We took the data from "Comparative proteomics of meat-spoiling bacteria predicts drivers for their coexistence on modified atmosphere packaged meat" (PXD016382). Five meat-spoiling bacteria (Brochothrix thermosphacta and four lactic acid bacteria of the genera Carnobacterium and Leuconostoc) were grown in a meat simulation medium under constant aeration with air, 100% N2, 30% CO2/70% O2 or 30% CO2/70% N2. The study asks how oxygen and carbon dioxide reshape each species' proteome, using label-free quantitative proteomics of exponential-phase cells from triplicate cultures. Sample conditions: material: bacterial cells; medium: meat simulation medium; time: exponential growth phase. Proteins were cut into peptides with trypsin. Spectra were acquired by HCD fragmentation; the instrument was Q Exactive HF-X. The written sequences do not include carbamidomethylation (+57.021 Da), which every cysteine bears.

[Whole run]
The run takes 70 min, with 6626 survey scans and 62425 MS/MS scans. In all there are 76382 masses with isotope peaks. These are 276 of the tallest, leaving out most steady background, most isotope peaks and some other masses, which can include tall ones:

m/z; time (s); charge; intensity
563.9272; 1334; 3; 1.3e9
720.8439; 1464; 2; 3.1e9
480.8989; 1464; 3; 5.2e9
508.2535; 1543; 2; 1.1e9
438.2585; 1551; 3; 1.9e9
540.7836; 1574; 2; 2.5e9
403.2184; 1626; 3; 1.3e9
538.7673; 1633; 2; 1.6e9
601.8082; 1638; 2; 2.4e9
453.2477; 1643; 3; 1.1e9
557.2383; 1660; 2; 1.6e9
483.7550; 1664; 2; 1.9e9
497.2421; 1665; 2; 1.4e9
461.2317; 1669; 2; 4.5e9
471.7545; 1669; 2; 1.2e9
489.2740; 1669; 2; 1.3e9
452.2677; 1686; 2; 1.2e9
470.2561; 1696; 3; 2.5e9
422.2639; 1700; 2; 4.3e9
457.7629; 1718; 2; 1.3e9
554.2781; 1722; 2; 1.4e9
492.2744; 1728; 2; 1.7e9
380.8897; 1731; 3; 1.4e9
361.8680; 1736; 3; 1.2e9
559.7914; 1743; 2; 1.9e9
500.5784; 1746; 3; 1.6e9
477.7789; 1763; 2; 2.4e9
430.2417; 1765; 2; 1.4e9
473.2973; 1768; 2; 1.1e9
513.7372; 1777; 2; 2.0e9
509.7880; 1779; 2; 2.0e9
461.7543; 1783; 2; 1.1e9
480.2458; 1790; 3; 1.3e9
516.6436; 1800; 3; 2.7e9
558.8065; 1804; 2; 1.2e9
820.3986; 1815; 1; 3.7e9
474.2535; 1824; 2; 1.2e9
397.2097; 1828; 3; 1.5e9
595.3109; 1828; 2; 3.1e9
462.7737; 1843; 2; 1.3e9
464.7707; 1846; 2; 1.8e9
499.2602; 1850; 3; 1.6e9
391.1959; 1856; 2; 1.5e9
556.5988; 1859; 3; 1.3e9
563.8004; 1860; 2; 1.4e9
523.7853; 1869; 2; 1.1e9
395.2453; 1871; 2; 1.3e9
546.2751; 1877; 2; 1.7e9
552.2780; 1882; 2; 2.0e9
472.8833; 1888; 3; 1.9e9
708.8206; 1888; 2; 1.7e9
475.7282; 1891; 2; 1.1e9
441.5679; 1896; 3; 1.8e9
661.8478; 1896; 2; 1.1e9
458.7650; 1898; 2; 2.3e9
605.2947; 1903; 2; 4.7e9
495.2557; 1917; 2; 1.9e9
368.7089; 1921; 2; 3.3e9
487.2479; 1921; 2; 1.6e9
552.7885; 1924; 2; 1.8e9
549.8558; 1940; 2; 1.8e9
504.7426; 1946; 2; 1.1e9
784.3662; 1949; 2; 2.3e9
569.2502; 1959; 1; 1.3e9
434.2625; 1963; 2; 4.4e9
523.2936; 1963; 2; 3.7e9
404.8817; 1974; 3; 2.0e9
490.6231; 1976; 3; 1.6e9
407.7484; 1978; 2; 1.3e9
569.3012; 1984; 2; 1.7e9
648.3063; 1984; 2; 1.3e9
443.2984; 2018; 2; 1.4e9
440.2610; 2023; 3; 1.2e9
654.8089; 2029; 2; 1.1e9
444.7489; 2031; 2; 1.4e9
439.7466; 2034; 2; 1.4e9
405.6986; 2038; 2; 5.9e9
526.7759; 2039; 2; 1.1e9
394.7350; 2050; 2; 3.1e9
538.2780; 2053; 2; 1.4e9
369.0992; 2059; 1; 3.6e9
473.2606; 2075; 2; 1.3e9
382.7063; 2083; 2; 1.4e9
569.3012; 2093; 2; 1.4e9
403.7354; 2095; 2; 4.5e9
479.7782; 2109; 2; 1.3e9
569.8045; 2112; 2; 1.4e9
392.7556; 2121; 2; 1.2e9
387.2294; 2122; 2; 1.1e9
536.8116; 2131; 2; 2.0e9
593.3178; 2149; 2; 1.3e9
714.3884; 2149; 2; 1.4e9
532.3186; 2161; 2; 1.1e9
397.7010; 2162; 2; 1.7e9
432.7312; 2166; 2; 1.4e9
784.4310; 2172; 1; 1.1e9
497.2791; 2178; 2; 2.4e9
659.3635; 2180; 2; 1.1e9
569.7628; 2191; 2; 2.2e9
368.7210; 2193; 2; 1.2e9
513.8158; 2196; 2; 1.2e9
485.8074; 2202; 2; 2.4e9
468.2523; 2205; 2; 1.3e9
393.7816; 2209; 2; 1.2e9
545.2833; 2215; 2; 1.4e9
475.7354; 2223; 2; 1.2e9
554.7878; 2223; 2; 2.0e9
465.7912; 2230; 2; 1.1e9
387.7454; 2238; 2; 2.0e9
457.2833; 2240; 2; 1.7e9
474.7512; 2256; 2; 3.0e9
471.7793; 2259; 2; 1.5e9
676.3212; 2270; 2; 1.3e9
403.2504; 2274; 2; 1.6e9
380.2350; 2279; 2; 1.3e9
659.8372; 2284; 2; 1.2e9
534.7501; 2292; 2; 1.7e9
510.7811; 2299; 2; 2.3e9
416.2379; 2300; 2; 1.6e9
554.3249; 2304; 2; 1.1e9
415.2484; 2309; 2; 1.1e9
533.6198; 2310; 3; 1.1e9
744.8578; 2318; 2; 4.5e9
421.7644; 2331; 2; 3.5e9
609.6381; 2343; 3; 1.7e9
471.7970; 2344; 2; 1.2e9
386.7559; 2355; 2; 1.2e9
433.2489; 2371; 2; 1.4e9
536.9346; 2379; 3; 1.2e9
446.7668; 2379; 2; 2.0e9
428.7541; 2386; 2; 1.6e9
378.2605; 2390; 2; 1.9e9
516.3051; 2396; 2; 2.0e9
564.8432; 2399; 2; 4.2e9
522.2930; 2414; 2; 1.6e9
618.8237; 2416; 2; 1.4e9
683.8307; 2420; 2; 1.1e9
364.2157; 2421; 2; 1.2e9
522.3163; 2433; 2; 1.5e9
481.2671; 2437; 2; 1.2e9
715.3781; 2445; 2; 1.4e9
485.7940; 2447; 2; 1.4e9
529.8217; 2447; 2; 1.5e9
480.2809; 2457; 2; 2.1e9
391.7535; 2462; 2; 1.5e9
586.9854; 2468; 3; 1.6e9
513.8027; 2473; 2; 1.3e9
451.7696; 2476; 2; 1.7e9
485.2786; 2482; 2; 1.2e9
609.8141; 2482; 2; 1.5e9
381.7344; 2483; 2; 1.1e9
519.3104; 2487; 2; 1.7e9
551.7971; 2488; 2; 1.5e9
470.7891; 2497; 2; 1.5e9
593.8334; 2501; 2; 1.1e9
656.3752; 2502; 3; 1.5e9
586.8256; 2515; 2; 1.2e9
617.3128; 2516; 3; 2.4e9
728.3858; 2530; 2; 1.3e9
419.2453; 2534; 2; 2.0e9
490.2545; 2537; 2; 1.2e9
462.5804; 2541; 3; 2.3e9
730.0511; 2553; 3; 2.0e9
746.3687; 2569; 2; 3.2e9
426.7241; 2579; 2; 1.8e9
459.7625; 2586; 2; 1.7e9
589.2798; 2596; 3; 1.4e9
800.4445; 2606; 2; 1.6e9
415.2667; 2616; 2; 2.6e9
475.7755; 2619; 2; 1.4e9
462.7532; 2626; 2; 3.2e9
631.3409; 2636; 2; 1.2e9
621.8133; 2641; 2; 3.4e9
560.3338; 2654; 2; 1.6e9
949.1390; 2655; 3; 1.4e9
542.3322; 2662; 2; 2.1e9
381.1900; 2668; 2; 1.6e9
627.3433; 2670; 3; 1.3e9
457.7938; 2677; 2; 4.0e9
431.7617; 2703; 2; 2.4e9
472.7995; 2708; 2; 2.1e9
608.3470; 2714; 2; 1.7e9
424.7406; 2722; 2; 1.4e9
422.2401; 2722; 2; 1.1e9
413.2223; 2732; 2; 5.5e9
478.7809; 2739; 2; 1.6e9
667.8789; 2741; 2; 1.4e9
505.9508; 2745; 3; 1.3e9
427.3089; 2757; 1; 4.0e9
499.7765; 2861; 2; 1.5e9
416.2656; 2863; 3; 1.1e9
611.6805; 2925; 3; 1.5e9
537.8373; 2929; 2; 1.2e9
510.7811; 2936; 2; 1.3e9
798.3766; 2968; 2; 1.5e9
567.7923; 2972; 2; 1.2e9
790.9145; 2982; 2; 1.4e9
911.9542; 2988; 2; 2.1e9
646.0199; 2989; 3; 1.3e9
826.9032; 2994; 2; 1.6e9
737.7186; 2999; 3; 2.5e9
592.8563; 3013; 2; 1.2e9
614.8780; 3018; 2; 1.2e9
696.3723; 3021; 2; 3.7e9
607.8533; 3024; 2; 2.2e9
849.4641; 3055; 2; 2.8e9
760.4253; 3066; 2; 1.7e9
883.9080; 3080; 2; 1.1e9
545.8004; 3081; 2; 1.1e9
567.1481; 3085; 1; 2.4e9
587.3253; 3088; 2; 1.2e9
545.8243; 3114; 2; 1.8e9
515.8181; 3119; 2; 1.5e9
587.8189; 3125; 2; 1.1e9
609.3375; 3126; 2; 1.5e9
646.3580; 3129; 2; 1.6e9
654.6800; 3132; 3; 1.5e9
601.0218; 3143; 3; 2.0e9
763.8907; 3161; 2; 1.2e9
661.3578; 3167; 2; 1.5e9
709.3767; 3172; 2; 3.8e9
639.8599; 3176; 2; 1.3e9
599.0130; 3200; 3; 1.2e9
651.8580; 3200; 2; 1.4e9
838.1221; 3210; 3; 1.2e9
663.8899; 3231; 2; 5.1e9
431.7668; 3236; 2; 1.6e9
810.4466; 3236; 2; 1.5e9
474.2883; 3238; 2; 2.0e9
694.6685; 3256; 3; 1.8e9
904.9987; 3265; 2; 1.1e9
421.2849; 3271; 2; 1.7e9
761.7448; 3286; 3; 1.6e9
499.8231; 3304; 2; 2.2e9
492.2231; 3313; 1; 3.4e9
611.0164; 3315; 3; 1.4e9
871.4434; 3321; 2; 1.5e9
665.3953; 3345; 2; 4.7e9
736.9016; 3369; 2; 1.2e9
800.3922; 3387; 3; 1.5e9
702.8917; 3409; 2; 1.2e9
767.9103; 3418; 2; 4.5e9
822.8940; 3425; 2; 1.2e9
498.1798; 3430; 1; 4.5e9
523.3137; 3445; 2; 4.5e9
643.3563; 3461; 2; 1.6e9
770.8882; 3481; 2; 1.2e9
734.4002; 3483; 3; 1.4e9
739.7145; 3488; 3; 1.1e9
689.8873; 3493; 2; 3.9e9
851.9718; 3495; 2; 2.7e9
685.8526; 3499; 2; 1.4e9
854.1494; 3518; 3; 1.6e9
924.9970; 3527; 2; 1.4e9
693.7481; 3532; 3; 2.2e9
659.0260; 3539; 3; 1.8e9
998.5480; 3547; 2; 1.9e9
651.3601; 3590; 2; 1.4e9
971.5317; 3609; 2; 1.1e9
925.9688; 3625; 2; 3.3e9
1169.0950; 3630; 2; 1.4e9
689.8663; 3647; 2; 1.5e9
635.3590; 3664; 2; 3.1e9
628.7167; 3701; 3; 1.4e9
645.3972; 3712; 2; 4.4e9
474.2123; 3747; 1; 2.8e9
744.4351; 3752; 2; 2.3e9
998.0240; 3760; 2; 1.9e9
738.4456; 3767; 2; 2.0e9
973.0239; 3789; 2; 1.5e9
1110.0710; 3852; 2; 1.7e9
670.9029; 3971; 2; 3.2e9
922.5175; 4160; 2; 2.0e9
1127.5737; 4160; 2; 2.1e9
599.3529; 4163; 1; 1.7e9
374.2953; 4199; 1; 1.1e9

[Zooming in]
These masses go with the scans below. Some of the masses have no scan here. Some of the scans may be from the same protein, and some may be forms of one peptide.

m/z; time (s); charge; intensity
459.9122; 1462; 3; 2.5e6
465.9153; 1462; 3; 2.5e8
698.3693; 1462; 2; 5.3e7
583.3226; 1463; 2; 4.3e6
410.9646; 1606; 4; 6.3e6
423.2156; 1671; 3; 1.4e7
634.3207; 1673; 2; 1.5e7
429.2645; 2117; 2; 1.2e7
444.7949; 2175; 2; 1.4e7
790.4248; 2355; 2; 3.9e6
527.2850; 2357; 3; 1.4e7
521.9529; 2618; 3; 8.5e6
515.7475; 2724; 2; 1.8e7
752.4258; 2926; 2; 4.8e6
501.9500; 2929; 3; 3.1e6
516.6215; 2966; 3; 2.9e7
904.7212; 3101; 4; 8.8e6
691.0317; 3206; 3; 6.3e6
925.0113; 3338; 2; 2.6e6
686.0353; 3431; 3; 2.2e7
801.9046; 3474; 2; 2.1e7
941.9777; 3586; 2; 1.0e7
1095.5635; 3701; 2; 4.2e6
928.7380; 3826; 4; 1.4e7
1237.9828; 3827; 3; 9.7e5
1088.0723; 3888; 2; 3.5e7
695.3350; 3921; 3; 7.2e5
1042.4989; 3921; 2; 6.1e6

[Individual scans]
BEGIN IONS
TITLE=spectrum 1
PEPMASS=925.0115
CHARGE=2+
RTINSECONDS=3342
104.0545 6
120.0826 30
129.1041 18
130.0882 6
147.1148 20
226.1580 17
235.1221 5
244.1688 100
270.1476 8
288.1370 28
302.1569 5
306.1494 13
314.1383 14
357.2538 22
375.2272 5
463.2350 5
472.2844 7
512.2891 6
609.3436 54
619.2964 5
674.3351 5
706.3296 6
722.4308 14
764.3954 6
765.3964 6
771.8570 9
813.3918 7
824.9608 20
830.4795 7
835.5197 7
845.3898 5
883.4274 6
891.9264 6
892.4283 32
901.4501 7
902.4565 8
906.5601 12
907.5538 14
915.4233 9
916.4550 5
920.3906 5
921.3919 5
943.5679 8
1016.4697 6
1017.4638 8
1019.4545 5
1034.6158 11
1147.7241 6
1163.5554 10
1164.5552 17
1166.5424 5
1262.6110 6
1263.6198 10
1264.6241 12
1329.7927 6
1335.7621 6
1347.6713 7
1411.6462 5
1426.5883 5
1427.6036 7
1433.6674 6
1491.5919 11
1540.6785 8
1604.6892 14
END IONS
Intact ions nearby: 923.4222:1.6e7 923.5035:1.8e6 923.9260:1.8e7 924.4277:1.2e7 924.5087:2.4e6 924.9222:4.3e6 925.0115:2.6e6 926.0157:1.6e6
Peaks accounted for: y1 +K 147.1148, y3 +LD 375.2272, y4 +H 512.2891, y5 +P 609.3436, y6 +L 722.4308, y7 +L 835.5197, y8 +A 906.5601, y9 +Q 1034.6158, y15 2+ 824.9608, y1-H2O 129.1041, y1-NH3 130.0882
Rank 1: AGAPTDSTIQALLPHLDK isolated at M+1, probability 99%
From: 6-phosphogluconate dehydrogenase, decarboxylating (gndA, A0AAW9K7Q2)

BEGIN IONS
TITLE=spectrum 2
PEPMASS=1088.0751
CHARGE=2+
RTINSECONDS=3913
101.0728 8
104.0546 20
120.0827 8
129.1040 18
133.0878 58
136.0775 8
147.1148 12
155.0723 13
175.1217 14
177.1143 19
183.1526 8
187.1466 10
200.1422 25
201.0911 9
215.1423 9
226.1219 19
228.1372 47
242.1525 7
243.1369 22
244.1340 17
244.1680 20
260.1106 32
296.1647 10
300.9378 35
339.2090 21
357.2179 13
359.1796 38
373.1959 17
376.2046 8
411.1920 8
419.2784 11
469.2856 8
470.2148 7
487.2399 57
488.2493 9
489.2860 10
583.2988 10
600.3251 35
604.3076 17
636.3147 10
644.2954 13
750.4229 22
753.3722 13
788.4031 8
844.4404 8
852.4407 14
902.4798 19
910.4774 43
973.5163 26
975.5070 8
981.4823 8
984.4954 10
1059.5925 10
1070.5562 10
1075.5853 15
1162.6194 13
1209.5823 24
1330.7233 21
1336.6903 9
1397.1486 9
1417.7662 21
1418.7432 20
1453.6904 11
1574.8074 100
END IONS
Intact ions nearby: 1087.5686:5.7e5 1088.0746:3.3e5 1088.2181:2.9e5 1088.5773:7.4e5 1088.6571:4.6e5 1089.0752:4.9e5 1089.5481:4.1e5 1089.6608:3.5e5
Peaks accounted for: y1 +R 175.1217, y6 750.4229, y9 +PID 1075.5853, y10 +S 1162.6194, y13 +PWE 1574.8074, y14 2+ +I 844.4404, b2 +NL 228.1372, b3 +M 359.1796, b4 +Q 487.2399, b5 +I 600.3251, b4-NH3 470.2148, b5-NH3 583.2988, a2 200.1422, internal QIP 339.2090, internal LMQ 373.1959, imm Q 101.0728, imm M 104.0546, imm Y 136.0775
Rank 1: NLMQIPWESPIDYGLLER isolated at M+1, probability 90%
From: Iron chaperone (RAK27_13190, A0AAW9K781)

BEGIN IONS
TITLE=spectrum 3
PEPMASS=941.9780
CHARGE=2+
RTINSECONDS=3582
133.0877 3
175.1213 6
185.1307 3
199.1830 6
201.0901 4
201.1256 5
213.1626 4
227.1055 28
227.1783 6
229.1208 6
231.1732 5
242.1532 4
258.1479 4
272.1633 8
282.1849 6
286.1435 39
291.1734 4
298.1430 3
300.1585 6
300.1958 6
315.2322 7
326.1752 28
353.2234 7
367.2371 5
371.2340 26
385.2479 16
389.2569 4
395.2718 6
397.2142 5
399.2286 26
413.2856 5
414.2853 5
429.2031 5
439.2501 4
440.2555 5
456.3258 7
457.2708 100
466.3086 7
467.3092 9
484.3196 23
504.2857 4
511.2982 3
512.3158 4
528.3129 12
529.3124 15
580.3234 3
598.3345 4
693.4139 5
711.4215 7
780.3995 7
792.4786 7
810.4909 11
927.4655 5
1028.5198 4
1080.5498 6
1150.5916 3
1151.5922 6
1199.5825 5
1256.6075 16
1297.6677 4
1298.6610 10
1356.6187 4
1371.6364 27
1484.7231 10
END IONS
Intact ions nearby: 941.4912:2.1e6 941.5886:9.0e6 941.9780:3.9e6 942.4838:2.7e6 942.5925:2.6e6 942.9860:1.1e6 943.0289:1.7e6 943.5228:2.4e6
Peaks accounted for: y1 +R 175.1213, y3 +TI 389.2569, y4 +D 504.2857, y6 +FE 780.3995, y7 +F 927.4655, y8 +T 1028.5198, y10 +GN 1199.5825, y11 +G 1256.6075, y12 +D 1371.6364, y13 +I 1484.7231, b3 +GDI 286.1435, b4 +L 399.2286, b5 +I 512.3158, a3 258.1479, a4 371.2340, a5 484.3196
Rank 1: GDILIDGGNTFFEDTIR, probability 99%
From: 6-phosphogluconate dehydrogenase, decarboxylating (gndA, A0AAW9K7Q2)

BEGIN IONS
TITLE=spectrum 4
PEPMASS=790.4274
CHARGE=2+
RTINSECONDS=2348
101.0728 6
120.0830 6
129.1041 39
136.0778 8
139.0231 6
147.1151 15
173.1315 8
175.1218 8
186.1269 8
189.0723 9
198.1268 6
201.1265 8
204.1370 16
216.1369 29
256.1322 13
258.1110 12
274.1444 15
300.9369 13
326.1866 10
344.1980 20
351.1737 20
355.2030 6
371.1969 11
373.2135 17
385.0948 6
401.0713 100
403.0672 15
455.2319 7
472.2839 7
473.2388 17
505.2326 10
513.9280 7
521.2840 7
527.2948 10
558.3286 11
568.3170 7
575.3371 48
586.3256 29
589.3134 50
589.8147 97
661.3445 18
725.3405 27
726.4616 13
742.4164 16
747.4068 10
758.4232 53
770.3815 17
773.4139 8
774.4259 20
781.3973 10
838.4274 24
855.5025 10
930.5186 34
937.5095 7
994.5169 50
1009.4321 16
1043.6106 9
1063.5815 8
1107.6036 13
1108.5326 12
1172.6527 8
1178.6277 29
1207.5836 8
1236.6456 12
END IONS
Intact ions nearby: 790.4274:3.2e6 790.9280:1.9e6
Peaks accounted for: y1 +K 147.1151, y2 +G 204.1370, y3 +M(+15.99) 351.1737, y5 +AV 521.2840, y7 +GM(+15.99) 725.3405, y8 +I 838.4274, y10 +GV 994.5169, y11 +I 1107.6036, y12 +E 1236.6456, b2 +SK 216.1369, b3 +Q 344.1980, b4 +E 473.2388, b5 +I 586.3256, b7 +GV 742.4164, b8 +I 855.5025, y1-H2O 129.1041, y2-H2O 186.1269, y7-CH4SO 661.3445, y8-CH4SO 774.4259, y10-CH4SO 930.5186, y11-CH4SO 1043.6106, y12-CH4SO 1172.6527, b2-H2O 198.1268, b3-H2O 326.1866, b4-H2O 455.2319, b5-H2O 568.3170, a5 558.3286, precursor-CH4SO 2+ 758.4232, internal QEI 371.1969, imm Q 101.0728
Rank 1: SKQEIGVIGM(+15.99)AVM(+15.99)GK, probability 99%
From: 6-phosphogluconate dehydrogenase, decarboxylating (gndA, A0AAW9K7Q2)

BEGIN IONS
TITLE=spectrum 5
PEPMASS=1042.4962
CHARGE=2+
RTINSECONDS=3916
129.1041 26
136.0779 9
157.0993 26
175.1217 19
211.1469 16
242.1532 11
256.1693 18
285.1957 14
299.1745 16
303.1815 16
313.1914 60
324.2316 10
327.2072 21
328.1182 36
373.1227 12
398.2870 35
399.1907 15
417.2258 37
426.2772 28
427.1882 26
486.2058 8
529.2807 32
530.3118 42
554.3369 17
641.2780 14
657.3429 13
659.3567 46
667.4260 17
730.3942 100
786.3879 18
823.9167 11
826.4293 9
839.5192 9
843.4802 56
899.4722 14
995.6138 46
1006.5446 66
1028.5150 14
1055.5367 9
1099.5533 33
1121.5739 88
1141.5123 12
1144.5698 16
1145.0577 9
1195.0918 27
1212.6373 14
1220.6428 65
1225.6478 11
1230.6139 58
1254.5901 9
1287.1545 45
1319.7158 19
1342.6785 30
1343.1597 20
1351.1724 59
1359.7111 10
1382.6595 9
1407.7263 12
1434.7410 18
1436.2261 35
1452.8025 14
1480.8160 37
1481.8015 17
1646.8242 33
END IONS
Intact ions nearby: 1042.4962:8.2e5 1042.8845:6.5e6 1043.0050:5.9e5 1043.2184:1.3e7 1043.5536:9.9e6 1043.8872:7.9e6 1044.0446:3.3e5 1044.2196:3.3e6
Peaks accounted for: y1 +R 175.1217, y2 +Q 303.1815, y4 +PE 529.2807, y5 +Q 657.3429, y6 +E 786.3879, y7 +I 899.4722, y8 +E 1028.5150, y9 +A 1099.5533, y10 +I 1212.6373, y11 +F 1359.7111, y11-NH3 1342.6785
Rank 1: MDTFTEFIAEIEQPEQR, probability 90%
From: Iron chaperone (RAK27_13190, A0AAW9K781)

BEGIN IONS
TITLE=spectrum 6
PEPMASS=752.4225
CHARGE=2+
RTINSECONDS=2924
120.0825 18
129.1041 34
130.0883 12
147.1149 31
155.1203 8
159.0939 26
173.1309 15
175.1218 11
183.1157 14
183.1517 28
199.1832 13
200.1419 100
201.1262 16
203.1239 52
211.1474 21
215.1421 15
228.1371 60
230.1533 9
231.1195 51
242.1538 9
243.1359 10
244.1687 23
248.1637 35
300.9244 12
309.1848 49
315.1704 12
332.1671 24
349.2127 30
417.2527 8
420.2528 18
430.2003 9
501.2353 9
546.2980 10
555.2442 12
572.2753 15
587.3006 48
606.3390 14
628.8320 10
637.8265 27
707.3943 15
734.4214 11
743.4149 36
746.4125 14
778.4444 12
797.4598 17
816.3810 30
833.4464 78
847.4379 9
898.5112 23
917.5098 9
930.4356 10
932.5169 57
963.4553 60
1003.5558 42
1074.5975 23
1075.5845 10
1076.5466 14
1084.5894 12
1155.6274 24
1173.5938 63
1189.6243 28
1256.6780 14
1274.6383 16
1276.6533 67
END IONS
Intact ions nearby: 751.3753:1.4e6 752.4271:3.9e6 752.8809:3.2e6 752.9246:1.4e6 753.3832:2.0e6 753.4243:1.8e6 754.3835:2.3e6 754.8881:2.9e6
Peaks accounted for: y1 +K 147.1149, y2 +T 248.1637, y3 +T 349.2127, y4 +A 420.2528, y5 +W 606.3390, b7 797.4598, b8 +T 898.5112, b9 +W 1084.5894, b10 +A 1155.6274, b11 +T 1256.6780, y1-H2O 129.1041, y1-NH3 130.0883, y2-H2O 230.1533, precursor-H2O 2+ 743.4149, imm W 159.0939
Rank 1: ARVEEVLTWATTK, probability 98%
From: Iron chaperone (RAK27_13190, A0AAW9K781)
Likely co-fragmented peptide: NLSDAAVSTVEIER [z=2] - y1 175.1218, b2 228.1371, b3 315.1704, y3 417.2527, b4 430.2003, b5 501.2353, y4 546.2980, b6 572.2753, y6 746.4125, y7 833.4464, y8 932.5169, y9 1003.5558, y10 1074.5975, y11 1189.6243, y12 1276.6533

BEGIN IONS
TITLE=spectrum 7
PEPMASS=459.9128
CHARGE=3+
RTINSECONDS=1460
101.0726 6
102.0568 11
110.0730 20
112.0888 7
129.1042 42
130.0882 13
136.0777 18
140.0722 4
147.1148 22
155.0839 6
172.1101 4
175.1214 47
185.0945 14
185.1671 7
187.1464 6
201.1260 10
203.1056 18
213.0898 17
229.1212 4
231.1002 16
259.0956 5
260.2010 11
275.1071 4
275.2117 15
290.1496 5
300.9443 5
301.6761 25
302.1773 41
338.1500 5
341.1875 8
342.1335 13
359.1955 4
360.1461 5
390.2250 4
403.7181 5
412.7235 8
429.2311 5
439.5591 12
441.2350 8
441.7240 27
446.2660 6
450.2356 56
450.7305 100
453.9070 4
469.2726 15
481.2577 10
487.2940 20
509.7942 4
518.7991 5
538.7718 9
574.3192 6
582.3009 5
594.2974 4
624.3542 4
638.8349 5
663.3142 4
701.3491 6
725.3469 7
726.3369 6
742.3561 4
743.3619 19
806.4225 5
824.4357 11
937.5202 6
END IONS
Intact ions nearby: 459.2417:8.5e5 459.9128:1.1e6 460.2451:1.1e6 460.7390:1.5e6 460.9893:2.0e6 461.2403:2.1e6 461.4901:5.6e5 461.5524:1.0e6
Peaks accounted for: y1 +K 147.1148, y2 +K 275.2117, y4 +PD 487.2940, y5 +H 624.3542, y7 +AE 824.4357, y7 2+ 412.7235, y8 +I 937.5202, y9 2+ +V 518.7991, y10 2+ +E(-18.01) 574.3192, y11 2+ +E 638.8349, b2 +TE 231.1002, b3 +E(-18.01) 342.1335, y1-H2O 129.1042, y1-NH3 130.0882, y7-H2O 806.4225, y7-H2O 2+ 403.7181, y9-H2O 2+ 509.7942, b2-H2O 213.0898, a2 203.1056, precursor-H2O 3+ 453.9070, internal AEH 338.1500, internal PDK 341.1875, imm E 102.0568, imm H 110.0730
Rank 1: TEE(-18.01)VIAEHPDKK, probability 80% or something unlisted, probability 20%
From: 6-phosphogluconate dehydrogenase, decarboxylating (gndA, A0AAW9K7Q2), if the peptide is right

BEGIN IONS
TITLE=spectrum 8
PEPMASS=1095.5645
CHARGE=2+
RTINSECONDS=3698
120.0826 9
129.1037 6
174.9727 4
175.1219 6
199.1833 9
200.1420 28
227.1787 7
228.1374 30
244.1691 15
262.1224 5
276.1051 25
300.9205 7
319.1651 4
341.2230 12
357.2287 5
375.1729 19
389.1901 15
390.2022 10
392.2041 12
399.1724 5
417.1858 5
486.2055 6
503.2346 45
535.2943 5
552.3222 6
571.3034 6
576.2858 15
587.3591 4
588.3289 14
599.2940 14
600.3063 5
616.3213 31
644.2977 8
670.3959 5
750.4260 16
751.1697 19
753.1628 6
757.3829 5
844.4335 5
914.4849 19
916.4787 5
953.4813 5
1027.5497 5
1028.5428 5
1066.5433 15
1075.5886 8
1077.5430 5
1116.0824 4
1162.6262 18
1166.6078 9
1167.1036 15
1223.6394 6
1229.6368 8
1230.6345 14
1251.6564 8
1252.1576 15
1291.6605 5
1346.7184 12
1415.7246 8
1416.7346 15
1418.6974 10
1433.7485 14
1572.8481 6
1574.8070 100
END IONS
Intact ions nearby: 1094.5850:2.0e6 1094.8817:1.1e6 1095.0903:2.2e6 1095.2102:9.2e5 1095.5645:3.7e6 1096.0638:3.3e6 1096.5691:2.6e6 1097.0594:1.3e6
Peaks accounted for: y1 +R 175.1219, y5 587.3591, y6 +Y 750.4260, y9 +PID 1075.5886, y10 +S 1162.6262, y11 +E 1291.6605, y13 +PW 1574.8070, b2 +NL 228.1374, b3 +M(+15.99) 375.1729, b4 +Q 503.2346, b5 +I 616.3213, b4-NH3 486.2055, b5-CH4SO 552.3222, b5-NH3 599.2940, a2 200.1420, a5 588.3289, internal LL-CO 199.1833, internal LL 227.1787, internal M(+15.99)Q 276.1051, internal LM(+15.99)Q 389.1901
Rank 1: NLM(+15.99)QIPWESPIDYGLLER, probability 99%
From: Iron chaperone (RAK27_13190, A0AAW9K781)

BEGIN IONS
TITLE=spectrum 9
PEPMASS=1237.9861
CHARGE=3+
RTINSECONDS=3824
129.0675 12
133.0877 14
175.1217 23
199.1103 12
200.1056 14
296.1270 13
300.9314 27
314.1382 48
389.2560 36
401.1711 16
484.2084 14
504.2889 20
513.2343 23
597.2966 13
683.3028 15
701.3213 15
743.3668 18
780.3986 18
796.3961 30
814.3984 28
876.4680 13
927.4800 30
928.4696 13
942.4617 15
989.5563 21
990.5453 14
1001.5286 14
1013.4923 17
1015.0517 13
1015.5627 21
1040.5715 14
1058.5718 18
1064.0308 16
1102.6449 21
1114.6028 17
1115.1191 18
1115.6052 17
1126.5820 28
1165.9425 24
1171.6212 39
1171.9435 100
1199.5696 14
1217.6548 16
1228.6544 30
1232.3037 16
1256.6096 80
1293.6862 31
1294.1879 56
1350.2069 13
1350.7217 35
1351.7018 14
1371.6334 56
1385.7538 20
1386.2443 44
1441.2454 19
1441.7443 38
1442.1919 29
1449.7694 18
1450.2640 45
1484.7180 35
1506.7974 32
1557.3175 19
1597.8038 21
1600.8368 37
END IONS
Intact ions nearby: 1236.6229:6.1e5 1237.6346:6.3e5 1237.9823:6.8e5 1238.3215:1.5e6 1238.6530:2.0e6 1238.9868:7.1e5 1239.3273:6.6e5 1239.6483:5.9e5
Compared with scan 3, this peptide measures about 1829.00 Da heavier. Shared peaks include scan 3's y3, y4, y6, y7, y10, y11, y12 and y13.
Peaks accounted for: y1 +R 175.1217, y3 +TI 389.2560, y4 +D 504.2889, y6 +FE 780.3986, y7 +F 927.4800, y10 +GNT 1199.5696, y11 +G 1256.6096, y12 +D 1371.6334, y13 +I 1484.7180, y14 +L 1597.8038, y23 2+ 1293.6862, y24 2+ +L 1350.2069, y25 2+ +A 1385.7538, y26 2+ +Q 1449.7694, y32 3+ 1171.6212, b2 +AG 129.0675, b3 +A 200.1056, b6 +PTD 513.2343, b8 +ST 701.3213, b9 +I 814.3984, b10 +Q 942.4617, b11 +A 1013.4923, b12 +L 1126.5820, b20 2+ 1001.5286, b22 2+ +IL 1114.6028, b24 2+ +ID 1228.6544, y26-NH3 2+ 1441.2454, b8-H2O 683.3028, b9-H2O 796.3961, precursor-NH3 3+ 1232.3037, internal PTD-H2O 296.1270, internal PTD 314.1382, internal PTDS 401.1711, y23 2+ isotope 1294.1879, y25 2+ isotope 1386.2443, y26-NH3 2+ isotope 1441.7443, y26 2+ isotope 1450.2640
Rank 1: AGAPTDSTIQALLPHLDKGDILIDGGNTFFEDTIR, probability 99%
From: 6-phosphogluconate dehydrogenase, decarboxylating (gndA, A0AAW9K7Q2)

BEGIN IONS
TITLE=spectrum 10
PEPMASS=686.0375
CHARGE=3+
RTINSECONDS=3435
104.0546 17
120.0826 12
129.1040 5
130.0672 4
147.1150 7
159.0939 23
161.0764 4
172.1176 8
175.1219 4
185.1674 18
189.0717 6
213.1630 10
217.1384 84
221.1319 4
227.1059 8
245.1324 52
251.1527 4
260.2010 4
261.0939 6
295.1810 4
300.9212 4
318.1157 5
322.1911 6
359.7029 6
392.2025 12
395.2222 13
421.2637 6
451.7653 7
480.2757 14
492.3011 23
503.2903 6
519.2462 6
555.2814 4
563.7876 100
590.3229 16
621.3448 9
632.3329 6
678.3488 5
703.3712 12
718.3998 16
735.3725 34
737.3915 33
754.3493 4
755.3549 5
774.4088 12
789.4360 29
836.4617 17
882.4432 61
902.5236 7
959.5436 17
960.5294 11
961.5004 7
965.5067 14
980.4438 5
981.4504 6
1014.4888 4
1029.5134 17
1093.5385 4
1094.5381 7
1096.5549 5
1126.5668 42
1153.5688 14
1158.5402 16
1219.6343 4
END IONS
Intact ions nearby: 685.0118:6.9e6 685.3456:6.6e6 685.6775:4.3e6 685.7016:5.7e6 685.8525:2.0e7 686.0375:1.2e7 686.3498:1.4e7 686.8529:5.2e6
Peaks accounted for: y1 +K 147.1150, y2 +I 260.2010, y4 +DQ 503.2903, y5 +S 590.3229, y6 +F 737.3915, y7 +V 836.4617, y8 +E 965.5067, y9 +M 1096.5549, y10 +G 1153.5688, b2 +HL 251.1527, b3 +A 322.1911, b4 +V 421.2637, b5 +A 492.3011, b6 2+ +P 295.1810, b7 +E 718.3998, b7 2+ 359.7029, b8 +A 789.4360, b8 2+ 395.2222, b9 +L 902.5236, b9 2+ 451.7653, b10 +G 959.5436, b10 2+ 480.2757, b12 +ME 1219.6343, y1-H2O 129.1040, internal GME 318.1157, imm M 104.0546, imm F 120.0826
Rank 1: HLAVAPEALGMEVFSDQIK isolated at M+1, probability 99%
From: Iron chaperone (RAK27_13190, A0AAW9K781)

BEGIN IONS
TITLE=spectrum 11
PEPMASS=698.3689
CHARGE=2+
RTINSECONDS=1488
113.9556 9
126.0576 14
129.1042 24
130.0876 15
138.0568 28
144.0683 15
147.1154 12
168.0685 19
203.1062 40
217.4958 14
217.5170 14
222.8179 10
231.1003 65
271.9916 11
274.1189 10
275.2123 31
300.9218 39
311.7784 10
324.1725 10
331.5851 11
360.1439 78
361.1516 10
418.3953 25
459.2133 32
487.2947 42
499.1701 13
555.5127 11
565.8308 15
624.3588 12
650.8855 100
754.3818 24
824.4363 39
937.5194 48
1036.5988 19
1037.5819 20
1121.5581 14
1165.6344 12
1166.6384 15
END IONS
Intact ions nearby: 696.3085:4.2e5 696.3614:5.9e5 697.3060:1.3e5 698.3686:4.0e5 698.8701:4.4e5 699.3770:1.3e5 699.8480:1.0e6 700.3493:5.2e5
Peaks accounted for: y1 +K 147.1154, y2 +K 275.2123, y4 +PD 487.2947, y5 +H 624.3588, y7 +AE 824.4363, y8 +I 937.5194, y9 +V 1036.5988, y10 +E 1165.6344, b2 +TE 231.1003, b3 +E 360.1439, b4 +V 459.2133, y1-H2O 129.1042, y1-NH3 130.0876, b7-H2O 754.3818, a2 203.1062, y10 isotope 1166.6384
Rank 1: TEEVIAEHPDKK, probability 99%
From: 6-phosphogluconate dehydrogenase, decarboxylating (gndA, A0AAW9K7Q2)

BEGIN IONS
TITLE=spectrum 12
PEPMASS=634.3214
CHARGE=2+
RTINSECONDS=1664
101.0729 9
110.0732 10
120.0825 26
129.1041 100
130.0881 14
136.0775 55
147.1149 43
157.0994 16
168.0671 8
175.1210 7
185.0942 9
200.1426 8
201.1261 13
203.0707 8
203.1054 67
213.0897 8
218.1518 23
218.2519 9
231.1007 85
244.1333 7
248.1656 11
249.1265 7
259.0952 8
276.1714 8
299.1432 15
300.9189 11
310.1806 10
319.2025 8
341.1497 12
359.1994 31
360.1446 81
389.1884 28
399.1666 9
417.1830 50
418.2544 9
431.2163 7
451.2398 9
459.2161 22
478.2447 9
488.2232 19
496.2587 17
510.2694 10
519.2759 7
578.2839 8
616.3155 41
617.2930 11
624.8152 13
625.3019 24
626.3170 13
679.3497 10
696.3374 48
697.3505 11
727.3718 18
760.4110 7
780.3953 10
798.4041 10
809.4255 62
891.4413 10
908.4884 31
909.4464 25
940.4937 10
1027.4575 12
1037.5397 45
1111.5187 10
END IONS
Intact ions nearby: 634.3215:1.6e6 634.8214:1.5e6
Against scan 11, this peptide measures about 128.10 Da lighter. The peaks in common include scan 11's b2, b3, b4 and y1. Moved by the same mass: that scan's y4 to 359.1994 (y3 here), y5 to 496.2587 (y4 here), y7 to 696.3374 (y6 here), y8 to 809.4255 (y7 here), y9 to 908.4884 (y8 here).
Peaks accounted for: y1 +K 147.1149, y3 +PD 359.1994, y4 +H 496.2587, y5 +E 625.3019, y6 +A 696.3374, y7 +I 809.4255, y8 +V 908.4884, y9 +E 1037.5397, y9 2+ 519.2759, b2 +TE 231.1007, b3 +E 360.1446, b4 +V 459.2161, b8 909.4464, y1-H2O 129.1041, y1-NH3 130.0881, y2-H2O 244.1333, y4-H2O 478.2447, y9-H2O 2+ 510.2694, b2-H2O 213.0897, b8-H2O 891.4413, a2 203.1054, a4 431.2163, internal EE 259.0952, imm H 110.0732
Rank 1: TEEVIAEHPDK, probability 99%
From: 6-phosphogluconate dehydrogenase, decarboxylating (gndA, A0AAW9K7Q2)

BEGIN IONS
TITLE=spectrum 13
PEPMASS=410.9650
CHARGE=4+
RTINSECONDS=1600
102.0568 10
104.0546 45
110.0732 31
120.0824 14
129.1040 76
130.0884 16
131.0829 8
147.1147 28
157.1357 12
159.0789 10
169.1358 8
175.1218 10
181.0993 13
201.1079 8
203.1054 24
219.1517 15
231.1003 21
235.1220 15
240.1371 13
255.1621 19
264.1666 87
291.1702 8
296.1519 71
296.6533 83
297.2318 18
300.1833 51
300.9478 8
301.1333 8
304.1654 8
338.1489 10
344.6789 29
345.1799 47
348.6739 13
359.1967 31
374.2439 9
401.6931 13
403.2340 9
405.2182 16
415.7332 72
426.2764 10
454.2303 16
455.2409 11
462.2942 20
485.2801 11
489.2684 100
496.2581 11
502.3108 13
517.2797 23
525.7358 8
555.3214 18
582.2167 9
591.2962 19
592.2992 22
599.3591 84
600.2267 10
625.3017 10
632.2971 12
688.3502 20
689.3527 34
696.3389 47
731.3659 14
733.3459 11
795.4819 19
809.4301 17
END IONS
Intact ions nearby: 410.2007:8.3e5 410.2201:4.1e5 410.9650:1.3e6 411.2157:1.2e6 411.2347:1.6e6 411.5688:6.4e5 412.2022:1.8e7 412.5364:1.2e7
Compared with scan 12, the neutral mass is about 373.20 Da heavier. Recurring here: that scan's y1, y3, y4, y5, y6 and y7. Shifted by that mass: that scan's b3 to 733.3459 (b7 here).
Peaks accounted for: y1 +K 147.1147, y3 +PD 359.1967, y4 +H 496.2581, y5 +E 625.3017, y6 +A 696.3389, y6 2+ 348.6739, y7 +I 809.4301, y7 2+ 405.2182, b2 +TG 159.0789, b7 733.3459, y1-H2O 129.1040, y1-NH3 130.0884, a2 131.0829, imm E 102.0568, imm H 110.0732
Rank 1: TGSKTEEVIAEHPDK, probability 99%
From: 6-phosphogluconate dehydrogenase, decarboxylating (gndA, A0AAW9K7Q2)

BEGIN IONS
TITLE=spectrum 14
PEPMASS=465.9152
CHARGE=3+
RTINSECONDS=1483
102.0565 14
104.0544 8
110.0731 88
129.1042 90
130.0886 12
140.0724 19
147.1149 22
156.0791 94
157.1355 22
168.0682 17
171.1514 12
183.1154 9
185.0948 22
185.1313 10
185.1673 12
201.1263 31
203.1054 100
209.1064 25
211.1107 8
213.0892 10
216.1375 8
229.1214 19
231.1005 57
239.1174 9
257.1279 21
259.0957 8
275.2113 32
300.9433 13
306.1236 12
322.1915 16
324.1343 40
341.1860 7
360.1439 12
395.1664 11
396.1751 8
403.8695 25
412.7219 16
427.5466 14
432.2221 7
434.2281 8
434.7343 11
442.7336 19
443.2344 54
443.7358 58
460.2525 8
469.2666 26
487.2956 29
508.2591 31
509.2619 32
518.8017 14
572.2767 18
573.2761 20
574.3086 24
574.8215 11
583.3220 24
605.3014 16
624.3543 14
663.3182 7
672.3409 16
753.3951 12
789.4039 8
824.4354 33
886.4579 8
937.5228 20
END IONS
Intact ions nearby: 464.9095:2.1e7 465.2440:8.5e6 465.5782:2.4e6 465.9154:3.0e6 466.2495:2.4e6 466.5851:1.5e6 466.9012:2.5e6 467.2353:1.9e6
The same neutral mass as scan 11, at another charge and at about the same time. Shared peaks include that scan's b2, b3, y1, y2, y4, y5, y7 and y8.
Peaks accounted for: y1 +K 147.1149, y2 +K 275.2113, y4 +PD 487.2956, y5 +H 624.3543, y6 +E 753.3951, y7 +A 824.4354, y7 2+ 412.7219, y8 +I 937.5228, y8 2+ 469.2666, y9 2+ +V 518.8017, y10 2+ +E 583.3220, b2 +TE 231.1005, b3 +E 360.1439, y1-H2O 129.1042, y1-NH3 130.0886, b2-H2O 213.0892, a2 203.1054, internal PDK 341.1860, imm E 102.0565, imm H 110.0731
Rank 1: TEEVIAEHPDKK, probability 99%
From: 6-phosphogluconate dehydrogenase, decarboxylating (gndA, A0AAW9K7Q2)

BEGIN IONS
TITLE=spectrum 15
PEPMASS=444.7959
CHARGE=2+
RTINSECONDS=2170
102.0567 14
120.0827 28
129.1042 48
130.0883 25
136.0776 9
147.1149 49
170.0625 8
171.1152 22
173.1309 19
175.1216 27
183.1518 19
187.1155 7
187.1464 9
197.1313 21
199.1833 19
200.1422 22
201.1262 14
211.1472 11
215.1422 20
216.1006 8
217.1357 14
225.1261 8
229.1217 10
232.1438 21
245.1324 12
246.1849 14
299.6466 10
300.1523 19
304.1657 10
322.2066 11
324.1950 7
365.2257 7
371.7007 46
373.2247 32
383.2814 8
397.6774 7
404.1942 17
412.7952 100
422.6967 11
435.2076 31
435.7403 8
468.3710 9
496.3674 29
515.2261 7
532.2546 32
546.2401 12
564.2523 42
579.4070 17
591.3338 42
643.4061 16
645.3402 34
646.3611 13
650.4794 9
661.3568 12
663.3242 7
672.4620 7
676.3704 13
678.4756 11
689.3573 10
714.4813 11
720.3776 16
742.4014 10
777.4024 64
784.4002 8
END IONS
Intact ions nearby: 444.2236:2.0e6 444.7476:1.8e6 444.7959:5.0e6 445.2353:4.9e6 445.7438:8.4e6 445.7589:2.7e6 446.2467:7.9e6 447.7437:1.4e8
Peaks accounted for: y1 +K 147.1149, y2 +V 246.1849, b3 +RIL 383.2814, b4 +I 496.3674, b5 +M(+15.99) 643.4061, b5 2+ 322.2066, y1-H2O 129.1042, y1-NH3 130.0883, b5-CH4SO 579.4070, b6-CH4SO 678.4756, a4 468.3710, precursor-CH4SO 2+ 412.7952
Rank 1: RILIM(+15.99)VK, probability 85% or something unlisted, probability 15%
From: 6-phosphogluconate dehydrogenase, decarboxylating (gndA, A0AAW9K7Q2)

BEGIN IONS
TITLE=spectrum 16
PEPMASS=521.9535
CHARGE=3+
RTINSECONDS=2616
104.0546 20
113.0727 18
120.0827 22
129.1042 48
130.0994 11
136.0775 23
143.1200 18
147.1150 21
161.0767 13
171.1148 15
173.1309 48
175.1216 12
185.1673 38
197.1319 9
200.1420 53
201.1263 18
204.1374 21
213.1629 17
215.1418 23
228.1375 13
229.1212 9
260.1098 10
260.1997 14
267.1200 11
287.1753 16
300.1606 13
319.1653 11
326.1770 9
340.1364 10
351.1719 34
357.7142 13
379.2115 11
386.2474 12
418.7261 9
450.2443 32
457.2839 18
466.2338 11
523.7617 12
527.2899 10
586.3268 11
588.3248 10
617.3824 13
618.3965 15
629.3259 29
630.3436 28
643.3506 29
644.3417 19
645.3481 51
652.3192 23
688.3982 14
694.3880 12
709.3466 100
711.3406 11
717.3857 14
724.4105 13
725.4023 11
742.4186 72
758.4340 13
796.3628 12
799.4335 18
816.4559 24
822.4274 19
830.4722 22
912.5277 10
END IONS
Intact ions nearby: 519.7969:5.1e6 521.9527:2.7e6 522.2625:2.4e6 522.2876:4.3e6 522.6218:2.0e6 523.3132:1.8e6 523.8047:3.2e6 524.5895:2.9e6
Against scan 4, this peptide measures about 16.00 Da lighter. Shared peaks include scan 4's b5, b7, y1, y2 and y3. Moved by the same mass: that scan's y7 to 709.3466, y8 to 822.4274.
Peaks accounted for: y1 +K 147.1150, y2 +G 204.1374, y3 +M(+15.99) 351.1719, y4 +V 450.2443, y6 +MA 652.3192, y7 +G 709.3466, y8 +I 822.4274, b5 586.3268, b6 +G 643.3506, b7 +V 742.4186, b9 +IG 912.5277, y1-H2O 129.1042, y3-CH4SO 287.1753, y4-CH4SO 386.2474, y5-CH4SO 457.2839, y6-CH4SO 588.3248, y7-CH4SO 645.3481, y8-CH4SO 758.4340, b7-H2O 724.4105, internal GMA 260.1098, internal EIG 300.1606, imm M 104.0546
Rank 1: SKQEIGVIGMAVM(+15.99)GK, probability 99%
From: 6-phosphogluconate dehydrogenase, decarboxylating (gndA, A0AAW9K7Q2)

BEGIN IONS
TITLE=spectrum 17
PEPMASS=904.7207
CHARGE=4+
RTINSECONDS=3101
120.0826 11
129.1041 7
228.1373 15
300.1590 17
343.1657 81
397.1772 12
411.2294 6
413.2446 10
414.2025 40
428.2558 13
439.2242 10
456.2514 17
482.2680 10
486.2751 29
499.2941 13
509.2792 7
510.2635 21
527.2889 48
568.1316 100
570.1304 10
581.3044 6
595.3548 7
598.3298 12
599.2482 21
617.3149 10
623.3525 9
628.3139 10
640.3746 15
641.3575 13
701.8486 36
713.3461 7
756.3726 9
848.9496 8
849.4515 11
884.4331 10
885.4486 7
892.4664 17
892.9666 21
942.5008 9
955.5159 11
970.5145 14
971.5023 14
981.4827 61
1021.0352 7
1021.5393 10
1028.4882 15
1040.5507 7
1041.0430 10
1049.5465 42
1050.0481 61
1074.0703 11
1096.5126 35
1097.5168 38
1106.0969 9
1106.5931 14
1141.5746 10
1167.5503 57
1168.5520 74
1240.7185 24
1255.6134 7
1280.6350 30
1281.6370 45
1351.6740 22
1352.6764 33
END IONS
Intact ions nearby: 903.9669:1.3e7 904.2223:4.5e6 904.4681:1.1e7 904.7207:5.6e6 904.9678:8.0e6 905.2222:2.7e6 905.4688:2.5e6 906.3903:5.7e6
Peaks accounted for: y5 486.2751, y6 +M 617.3149, y10 955.5159, y18 2+ 848.9496, y19 2+ +S 892.4664, y21 2+ +GV 970.5145, y22 2+ +T 1021.0352, y23 2+ +G 1049.5465, y24 2+ +I 1106.0969, b6 756.3726, b7 +Q 884.4331, b9 +SG 1028.4882, b10 +I 1141.5746, b11 +N 1255.6134, b11 2+ 628.3139, b12 2+ +F 701.8486, y1-H2O 129.1041, y23-H2O 2+ 1040.5507, y23-NH3 2+ 1041.0430, imm F 120.0826, y18 2+ isotope 849.4515, y19 2+ isotope 892.9666, y22 2+ isotope 1021.5393, y23 2+ isotope 1050.0481, y24 2+ isotope 1106.5931
Rank 1: RNQELDQSGINFIGTGVSGGEEGALKGPAIMPGGQK isolated at M+3, probability 90%
From: 6-phosphogluconate dehydrogenase, decarboxylating (gndA, A0AAW9K7Q2)

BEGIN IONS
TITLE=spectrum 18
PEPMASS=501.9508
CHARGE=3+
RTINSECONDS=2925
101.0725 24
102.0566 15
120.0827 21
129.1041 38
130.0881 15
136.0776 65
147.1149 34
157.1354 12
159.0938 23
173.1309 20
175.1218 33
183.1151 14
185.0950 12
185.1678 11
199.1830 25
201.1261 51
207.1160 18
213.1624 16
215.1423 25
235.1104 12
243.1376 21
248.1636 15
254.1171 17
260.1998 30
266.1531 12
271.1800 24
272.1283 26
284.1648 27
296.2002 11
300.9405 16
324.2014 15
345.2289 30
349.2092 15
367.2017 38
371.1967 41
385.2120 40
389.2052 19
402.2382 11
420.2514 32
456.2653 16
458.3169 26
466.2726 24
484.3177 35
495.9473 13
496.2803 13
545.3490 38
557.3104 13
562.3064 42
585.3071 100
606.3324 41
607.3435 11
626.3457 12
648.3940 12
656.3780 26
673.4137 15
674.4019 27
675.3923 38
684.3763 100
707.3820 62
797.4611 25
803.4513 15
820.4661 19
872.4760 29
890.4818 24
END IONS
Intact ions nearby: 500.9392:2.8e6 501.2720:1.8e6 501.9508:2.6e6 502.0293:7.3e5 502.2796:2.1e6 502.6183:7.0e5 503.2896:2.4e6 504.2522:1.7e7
The same neutral mass as scan 6, at another charge and at about the same time. Shared peaks include that scan's b7, y1, y2, y3, y4 and y5.
Peaks accounted for: y1 +K 147.1149, y2 +T 248.1636, y3 +T 349.2092, y4 +A 420.2514, y5 +W 606.3324, y6 +T 707.3820, y7 +L 820.4661, b4 456.2653, b5 +E 585.3071, b6 +V 684.3763, b7 +L 797.4611, y1-H2O 129.1041, y1-NH3 130.0881, y4-H2O 402.2382, a5 557.3104, a6 656.3780, precursor-H2O 3+ 495.9473, imm E 102.0566, imm W 159.0938, precursor-H2O 3+ isotope 496.2803
Rank 1: ARVEEVLTWATTK, probability 99%
From: Iron chaperone (RAK27_13190, A0AAW9K781)

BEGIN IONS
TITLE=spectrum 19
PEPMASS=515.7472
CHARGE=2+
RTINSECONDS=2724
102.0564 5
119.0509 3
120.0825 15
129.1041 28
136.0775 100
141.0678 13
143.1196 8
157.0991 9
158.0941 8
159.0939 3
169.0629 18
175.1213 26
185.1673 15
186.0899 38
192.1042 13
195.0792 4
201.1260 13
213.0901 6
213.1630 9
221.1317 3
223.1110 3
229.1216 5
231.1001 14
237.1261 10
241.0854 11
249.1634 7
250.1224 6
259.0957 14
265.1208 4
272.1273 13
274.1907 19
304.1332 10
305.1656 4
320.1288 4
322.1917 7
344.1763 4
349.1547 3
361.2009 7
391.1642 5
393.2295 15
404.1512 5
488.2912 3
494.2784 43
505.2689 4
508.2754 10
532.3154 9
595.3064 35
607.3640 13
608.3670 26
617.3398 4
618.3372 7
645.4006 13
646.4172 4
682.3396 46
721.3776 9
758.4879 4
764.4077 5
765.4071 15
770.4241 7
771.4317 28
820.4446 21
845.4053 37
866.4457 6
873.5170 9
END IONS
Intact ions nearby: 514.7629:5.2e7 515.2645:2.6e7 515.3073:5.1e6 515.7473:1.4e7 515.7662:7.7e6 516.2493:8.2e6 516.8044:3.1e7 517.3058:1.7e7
Peaks accounted for: y1 +R 175.1213, y2 +W 361.2009, y3 +F 508.2754, y4 +S 595.3064, y5 +S 682.3396, y6 +Y 845.4053, b2 +AN 186.0899, b3 +Y 349.1547, y2-NH3 344.1763, b2-NH3 169.0629, a2 158.0941, imm F 120.0825, imm Y 136.0775, imm W 159.0939
Rank 1: ANYSSFWR, probability 99%
From: Iron chaperone (RAK27_13190, A0AAW9K781)
Likely co-fragmented peptide: GVDILANTVK [z=2] - b2 157.0991, b3 272.1273, y5 532.3154, y6 645.4006, y7 758.4879, y8 873.5170

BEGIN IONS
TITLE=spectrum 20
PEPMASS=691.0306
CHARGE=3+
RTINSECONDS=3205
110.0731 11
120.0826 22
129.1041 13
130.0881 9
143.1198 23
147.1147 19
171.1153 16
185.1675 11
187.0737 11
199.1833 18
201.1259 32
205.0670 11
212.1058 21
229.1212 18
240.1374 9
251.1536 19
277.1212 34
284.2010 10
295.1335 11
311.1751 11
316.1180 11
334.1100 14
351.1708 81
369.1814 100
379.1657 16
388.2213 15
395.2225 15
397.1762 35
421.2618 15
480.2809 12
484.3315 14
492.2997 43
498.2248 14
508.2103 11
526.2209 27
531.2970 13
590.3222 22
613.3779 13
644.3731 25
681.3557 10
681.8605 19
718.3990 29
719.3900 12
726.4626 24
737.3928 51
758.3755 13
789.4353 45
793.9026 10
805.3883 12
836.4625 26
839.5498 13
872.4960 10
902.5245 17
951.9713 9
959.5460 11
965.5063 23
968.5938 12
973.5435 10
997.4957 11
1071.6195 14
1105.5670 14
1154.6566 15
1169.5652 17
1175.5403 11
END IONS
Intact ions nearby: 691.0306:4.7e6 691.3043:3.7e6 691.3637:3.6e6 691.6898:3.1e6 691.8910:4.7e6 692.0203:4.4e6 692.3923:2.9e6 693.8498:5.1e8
Peaks accounted for: y1 +K 147.1147, y5 590.3222, y6 +F 737.3928, y7 +V 836.4625, y8 +E 965.5063, y10 +GM(+15.99) 1169.5652, b2 +HL 251.1536, b4 +AV 421.2618, b5 +A 492.2997, b7 +PE 718.3990, b8 +A 789.4353, b8 2+ 395.2225, b9 +L 902.5245, b10 +G 959.5460, y1-H2O 129.1041, y1-NH3 130.0881, y10-CH4SO 1105.5670, internal LAV 284.2010, internal GM(+15.99)E 334.1100, internal APEA 369.1814, imm H 110.0731, imm F 120.0826
Rank 1: HLAVAPEALGM(+15.99)EVFSDQIK, probability 99%
From: Iron chaperone (RAK27_13190, A0AAW9K781)
Likely co-fragmented peptide: EVGEEIIEPLVR [z=2] - b2 229.1212, y4 484.3315, y5 613.3779, y6 726.4626, y7 839.5498, y8 968.5938, y10 1154.6566

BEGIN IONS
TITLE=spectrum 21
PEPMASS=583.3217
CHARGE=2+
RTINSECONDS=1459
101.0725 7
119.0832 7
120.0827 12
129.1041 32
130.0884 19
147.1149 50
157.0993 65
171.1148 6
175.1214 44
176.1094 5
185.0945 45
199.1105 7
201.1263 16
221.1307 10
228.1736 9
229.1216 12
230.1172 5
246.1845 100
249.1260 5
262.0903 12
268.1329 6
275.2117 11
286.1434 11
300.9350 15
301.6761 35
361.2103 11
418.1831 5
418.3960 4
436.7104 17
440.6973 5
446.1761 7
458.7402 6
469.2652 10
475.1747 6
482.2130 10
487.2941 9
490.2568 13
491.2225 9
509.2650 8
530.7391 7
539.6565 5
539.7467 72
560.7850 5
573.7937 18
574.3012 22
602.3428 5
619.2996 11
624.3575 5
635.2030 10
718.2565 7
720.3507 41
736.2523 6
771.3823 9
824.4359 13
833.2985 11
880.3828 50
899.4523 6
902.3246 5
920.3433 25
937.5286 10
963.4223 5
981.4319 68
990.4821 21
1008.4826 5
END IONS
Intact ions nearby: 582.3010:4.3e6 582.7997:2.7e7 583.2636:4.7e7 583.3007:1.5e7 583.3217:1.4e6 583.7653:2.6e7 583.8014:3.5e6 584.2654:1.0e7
Against scan 11, this peptide measures about 230.09 Da lighter. The two peak together, so the shorter may have broken off the longer in the ion source. The peaks in common include that scan's y1, y2, y4, y5, y7 and y8. Moved by the same mass: that scan's b4 to 229.1216 (b2 here).
Peaks accounted for: y1 +K 147.1149, y2 +K 275.2117, y4 +PD 487.2941, y5 +H 624.3575, y7 +AE 824.4359, y8 +I 937.5286, y8 2+ 469.2652, b2 +EV 229.1216, y1-H2O 129.1041, y1-NH3 130.0884, a2 201.1263
Rank 1: EVIAEHPDKK, probability 99%
From: 6-phosphogluconate dehydrogenase, decarboxylating (gndA, A0AAW9K7Q2)

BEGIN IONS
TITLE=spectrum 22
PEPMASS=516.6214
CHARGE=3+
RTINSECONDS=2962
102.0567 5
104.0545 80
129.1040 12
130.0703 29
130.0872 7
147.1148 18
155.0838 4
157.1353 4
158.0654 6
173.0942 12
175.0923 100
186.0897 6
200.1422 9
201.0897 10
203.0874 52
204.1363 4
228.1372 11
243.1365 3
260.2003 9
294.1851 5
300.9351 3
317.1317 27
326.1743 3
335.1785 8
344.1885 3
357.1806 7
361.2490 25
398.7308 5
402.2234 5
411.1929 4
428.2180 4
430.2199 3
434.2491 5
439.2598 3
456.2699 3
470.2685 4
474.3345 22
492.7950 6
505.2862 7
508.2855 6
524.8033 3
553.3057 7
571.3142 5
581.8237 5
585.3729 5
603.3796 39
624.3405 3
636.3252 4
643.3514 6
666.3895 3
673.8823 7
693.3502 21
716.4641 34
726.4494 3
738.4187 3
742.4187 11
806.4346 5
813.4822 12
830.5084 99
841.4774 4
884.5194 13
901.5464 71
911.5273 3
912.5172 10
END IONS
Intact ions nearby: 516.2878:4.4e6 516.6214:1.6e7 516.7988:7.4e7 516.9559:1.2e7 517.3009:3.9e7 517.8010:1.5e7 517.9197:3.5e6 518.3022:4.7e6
Compared with scan 16, the neutral mass is about 16.00 Da lighter. Recurring here: scan 16's b6, b7, b9, y1 and y2. Shifted by that mass: scan 16's y3 to 335.1785, y4 to 434.2491, y6 to 636.3252, y7 to 693.3502, y8 to 806.4346.
Peaks accounted for: y1 +K 147.1148, y2 +G 204.1363, y3 +M 335.1785, y4 +V 434.2491, y5 +A 505.2862, y6 +M 636.3252, y7 +G 693.3502, y8 +I 806.4346, y12 3+ 402.2234, b6 643.3514, b7 +V 742.4187, b9 +IG 912.5172, y1-H2O 129.1040, y1-NH3 130.0872, internal QEIG 428.2180, imm E 102.0567, imm M 104.0545
Rank 1: SKQEIGVIGMAVMGK, probability 99%
From: 6-phosphogluconate dehydrogenase, decarboxylating (gndA, A0AAW9K7Q2)
Likely co-fragmented peptide: MANLEITLK [z=2] - b2 203.0874, y2 260.2003, b3 317.1317, y3 361.2490, b4 430.2199, y4 474.3345, y5 603.3796, y6 716.4641, y7 830.5084, y8 901.5464

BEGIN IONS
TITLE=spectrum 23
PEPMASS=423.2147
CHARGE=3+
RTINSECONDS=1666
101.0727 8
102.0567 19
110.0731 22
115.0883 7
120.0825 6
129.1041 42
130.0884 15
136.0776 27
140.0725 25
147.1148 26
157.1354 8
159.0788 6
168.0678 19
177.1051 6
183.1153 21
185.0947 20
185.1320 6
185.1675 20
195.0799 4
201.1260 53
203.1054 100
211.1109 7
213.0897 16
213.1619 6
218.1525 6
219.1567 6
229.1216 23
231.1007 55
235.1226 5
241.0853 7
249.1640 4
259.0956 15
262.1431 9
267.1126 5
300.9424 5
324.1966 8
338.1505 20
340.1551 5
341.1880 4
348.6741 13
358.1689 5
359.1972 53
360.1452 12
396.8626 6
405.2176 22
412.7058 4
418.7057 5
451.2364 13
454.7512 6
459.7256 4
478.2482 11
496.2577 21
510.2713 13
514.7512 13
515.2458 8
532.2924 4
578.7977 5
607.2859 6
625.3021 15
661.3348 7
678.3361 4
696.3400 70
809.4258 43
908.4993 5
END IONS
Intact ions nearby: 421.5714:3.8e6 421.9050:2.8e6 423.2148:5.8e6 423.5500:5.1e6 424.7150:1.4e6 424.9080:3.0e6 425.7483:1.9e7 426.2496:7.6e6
The same neutral mass as scan 12, at another charge and at about the same time. The peaks in common include that scan's b3, y1, y3, y4, y5, y6, y7 and y8.
Peaks accounted for: y1 +K 147.1148, y2 +D 262.1431, y3 +P 359.1972, y4 +H 496.2577, y5 +E 625.3021, y6 +A 696.3400, y6 2+ 348.6741, y7 +I 809.4258, y7 2+ 405.2176, y8 +V 908.4993, y8 2+ 454.7512, b2 +TE 231.1007, b3 +E 360.1452, y1-H2O 129.1041, y1-NH3 130.0884, y3-H2O 341.1880, y4-H2O 478.2482, y5-H2O 607.2859, y6-H2O 678.3361, y9-H2O 2+ 510.2713, b2-H2O 213.0897, a2 203.1054, internal IA-CO 157.1354, internal IA 185.1320, internal VI-CO 185.1675, internal EV-CO 201.1260, internal EV-H2O 211.1109, internal VI 213.1619, internal EV 229.1216, internal HP 235.1226, internal EE-H2O 241.0853, internal EE 259.0956, internal EH 267.1126, internal AEH 338.1505, internal IAEH 451.2364, imm E 102.0567, imm H 110.0731
Rank 1: TEEVIAEHPDK, probability 99%
From: 6-phosphogluconate dehydrogenase, decarboxylating (gndA, A0AAW9K7Q2)

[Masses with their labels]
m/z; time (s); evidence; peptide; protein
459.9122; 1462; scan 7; TEE(-18.01)VIAEHPDKK (uncertain); gndA, if the peptide is right
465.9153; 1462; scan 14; TEEVIAEHPDKK; gndA
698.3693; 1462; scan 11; TEEVIAEHPDKK; gndA
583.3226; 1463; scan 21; EVIAEHPDKK; gndA
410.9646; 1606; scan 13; TGSKTEEVIAEHPDK; gndA
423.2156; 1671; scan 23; TEEVIAEHPDK; gndA
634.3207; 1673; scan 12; TEEVIAEHPDK; gndA
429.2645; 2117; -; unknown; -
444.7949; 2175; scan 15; RILIM(+15.99)VK; gndA
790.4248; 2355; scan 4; SKQEIGVIGM(+15.99)AVM(+15.99)GK; gndA
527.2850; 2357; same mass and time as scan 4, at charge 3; SKQEIGVIGM(+15.99)AVM(+15.99)GK; gndA
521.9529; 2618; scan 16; SKQEIGVIGMAVM(+15.99)GK; gndA
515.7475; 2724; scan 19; ANYSSFWR; Iron chaperone (A0AAW9K781)
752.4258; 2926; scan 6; ARVEEVLTWATTK; Iron chaperone (A0AAW9K781)
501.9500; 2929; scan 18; ARVEEVLTWATTK; Iron chaperone (A0AAW9K781)
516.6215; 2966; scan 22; SKQEIGVIGMAVMGK; gndA
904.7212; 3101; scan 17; RNQELDQSGINFIGTGVSGGEEGALKGPAIMPGGQK isolated at M+3; gndA
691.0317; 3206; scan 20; HLAVAPEALGM(+15.99)EVFSDQIK; Iron chaperone (A0AAW9K781)
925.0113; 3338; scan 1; AGAPTDSTIQALLPHLDK isolated at M+1; gndA
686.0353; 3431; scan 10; HLAVAPEALGMEVFSDQIK isolated at M+1; Iron chaperone (A0AAW9K781)
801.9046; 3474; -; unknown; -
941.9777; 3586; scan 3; GDILIDGGNTFFEDTIR; gndA
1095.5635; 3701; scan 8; NLM(+15.99)QIPWESPIDYGLLER; Iron chaperone (A0AAW9K781)
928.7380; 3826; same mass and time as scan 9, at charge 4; AGAPTDSTIQALLPHLDKGDILIDGGNTFFEDTIR; gndA
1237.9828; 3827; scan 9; AGAPTDSTIQALLPHLDKGDILIDGGNTFFEDTIR; gndA
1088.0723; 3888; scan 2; NLMQIPWESPIDYGLLER isolated at M+1; Iron chaperone (A0AAW9K781)
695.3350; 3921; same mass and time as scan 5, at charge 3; MDTFTEFIAEIEQPEQR; Iron chaperone (A0AAW9K781)
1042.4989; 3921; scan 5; MDTFTEFIAEIEQPEQR; Iron chaperone (A0AAW9K781)

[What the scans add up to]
- Scans 1, 3, 4, 9, 11, 12, 13, 14, 15, 16, 17, 21, 22 and 23: 10 peptides of 6-phosphogluconate dehydrogenase, decarboxylating (gndA, A0AAW9K7Q2). These scans cover residues 2-16, 35-50 and 69-146 of its 475 residues. Scan 7 may belong here too.
- Scans 2, 5, 6, 8, 10, 18, 19 and 20: 5 peptides of Iron chaperone (RAK27_13190, A0AAW9K781). These scans cover residues 1-30, 61-79, 88-105 and 115-122 of its 123 residues.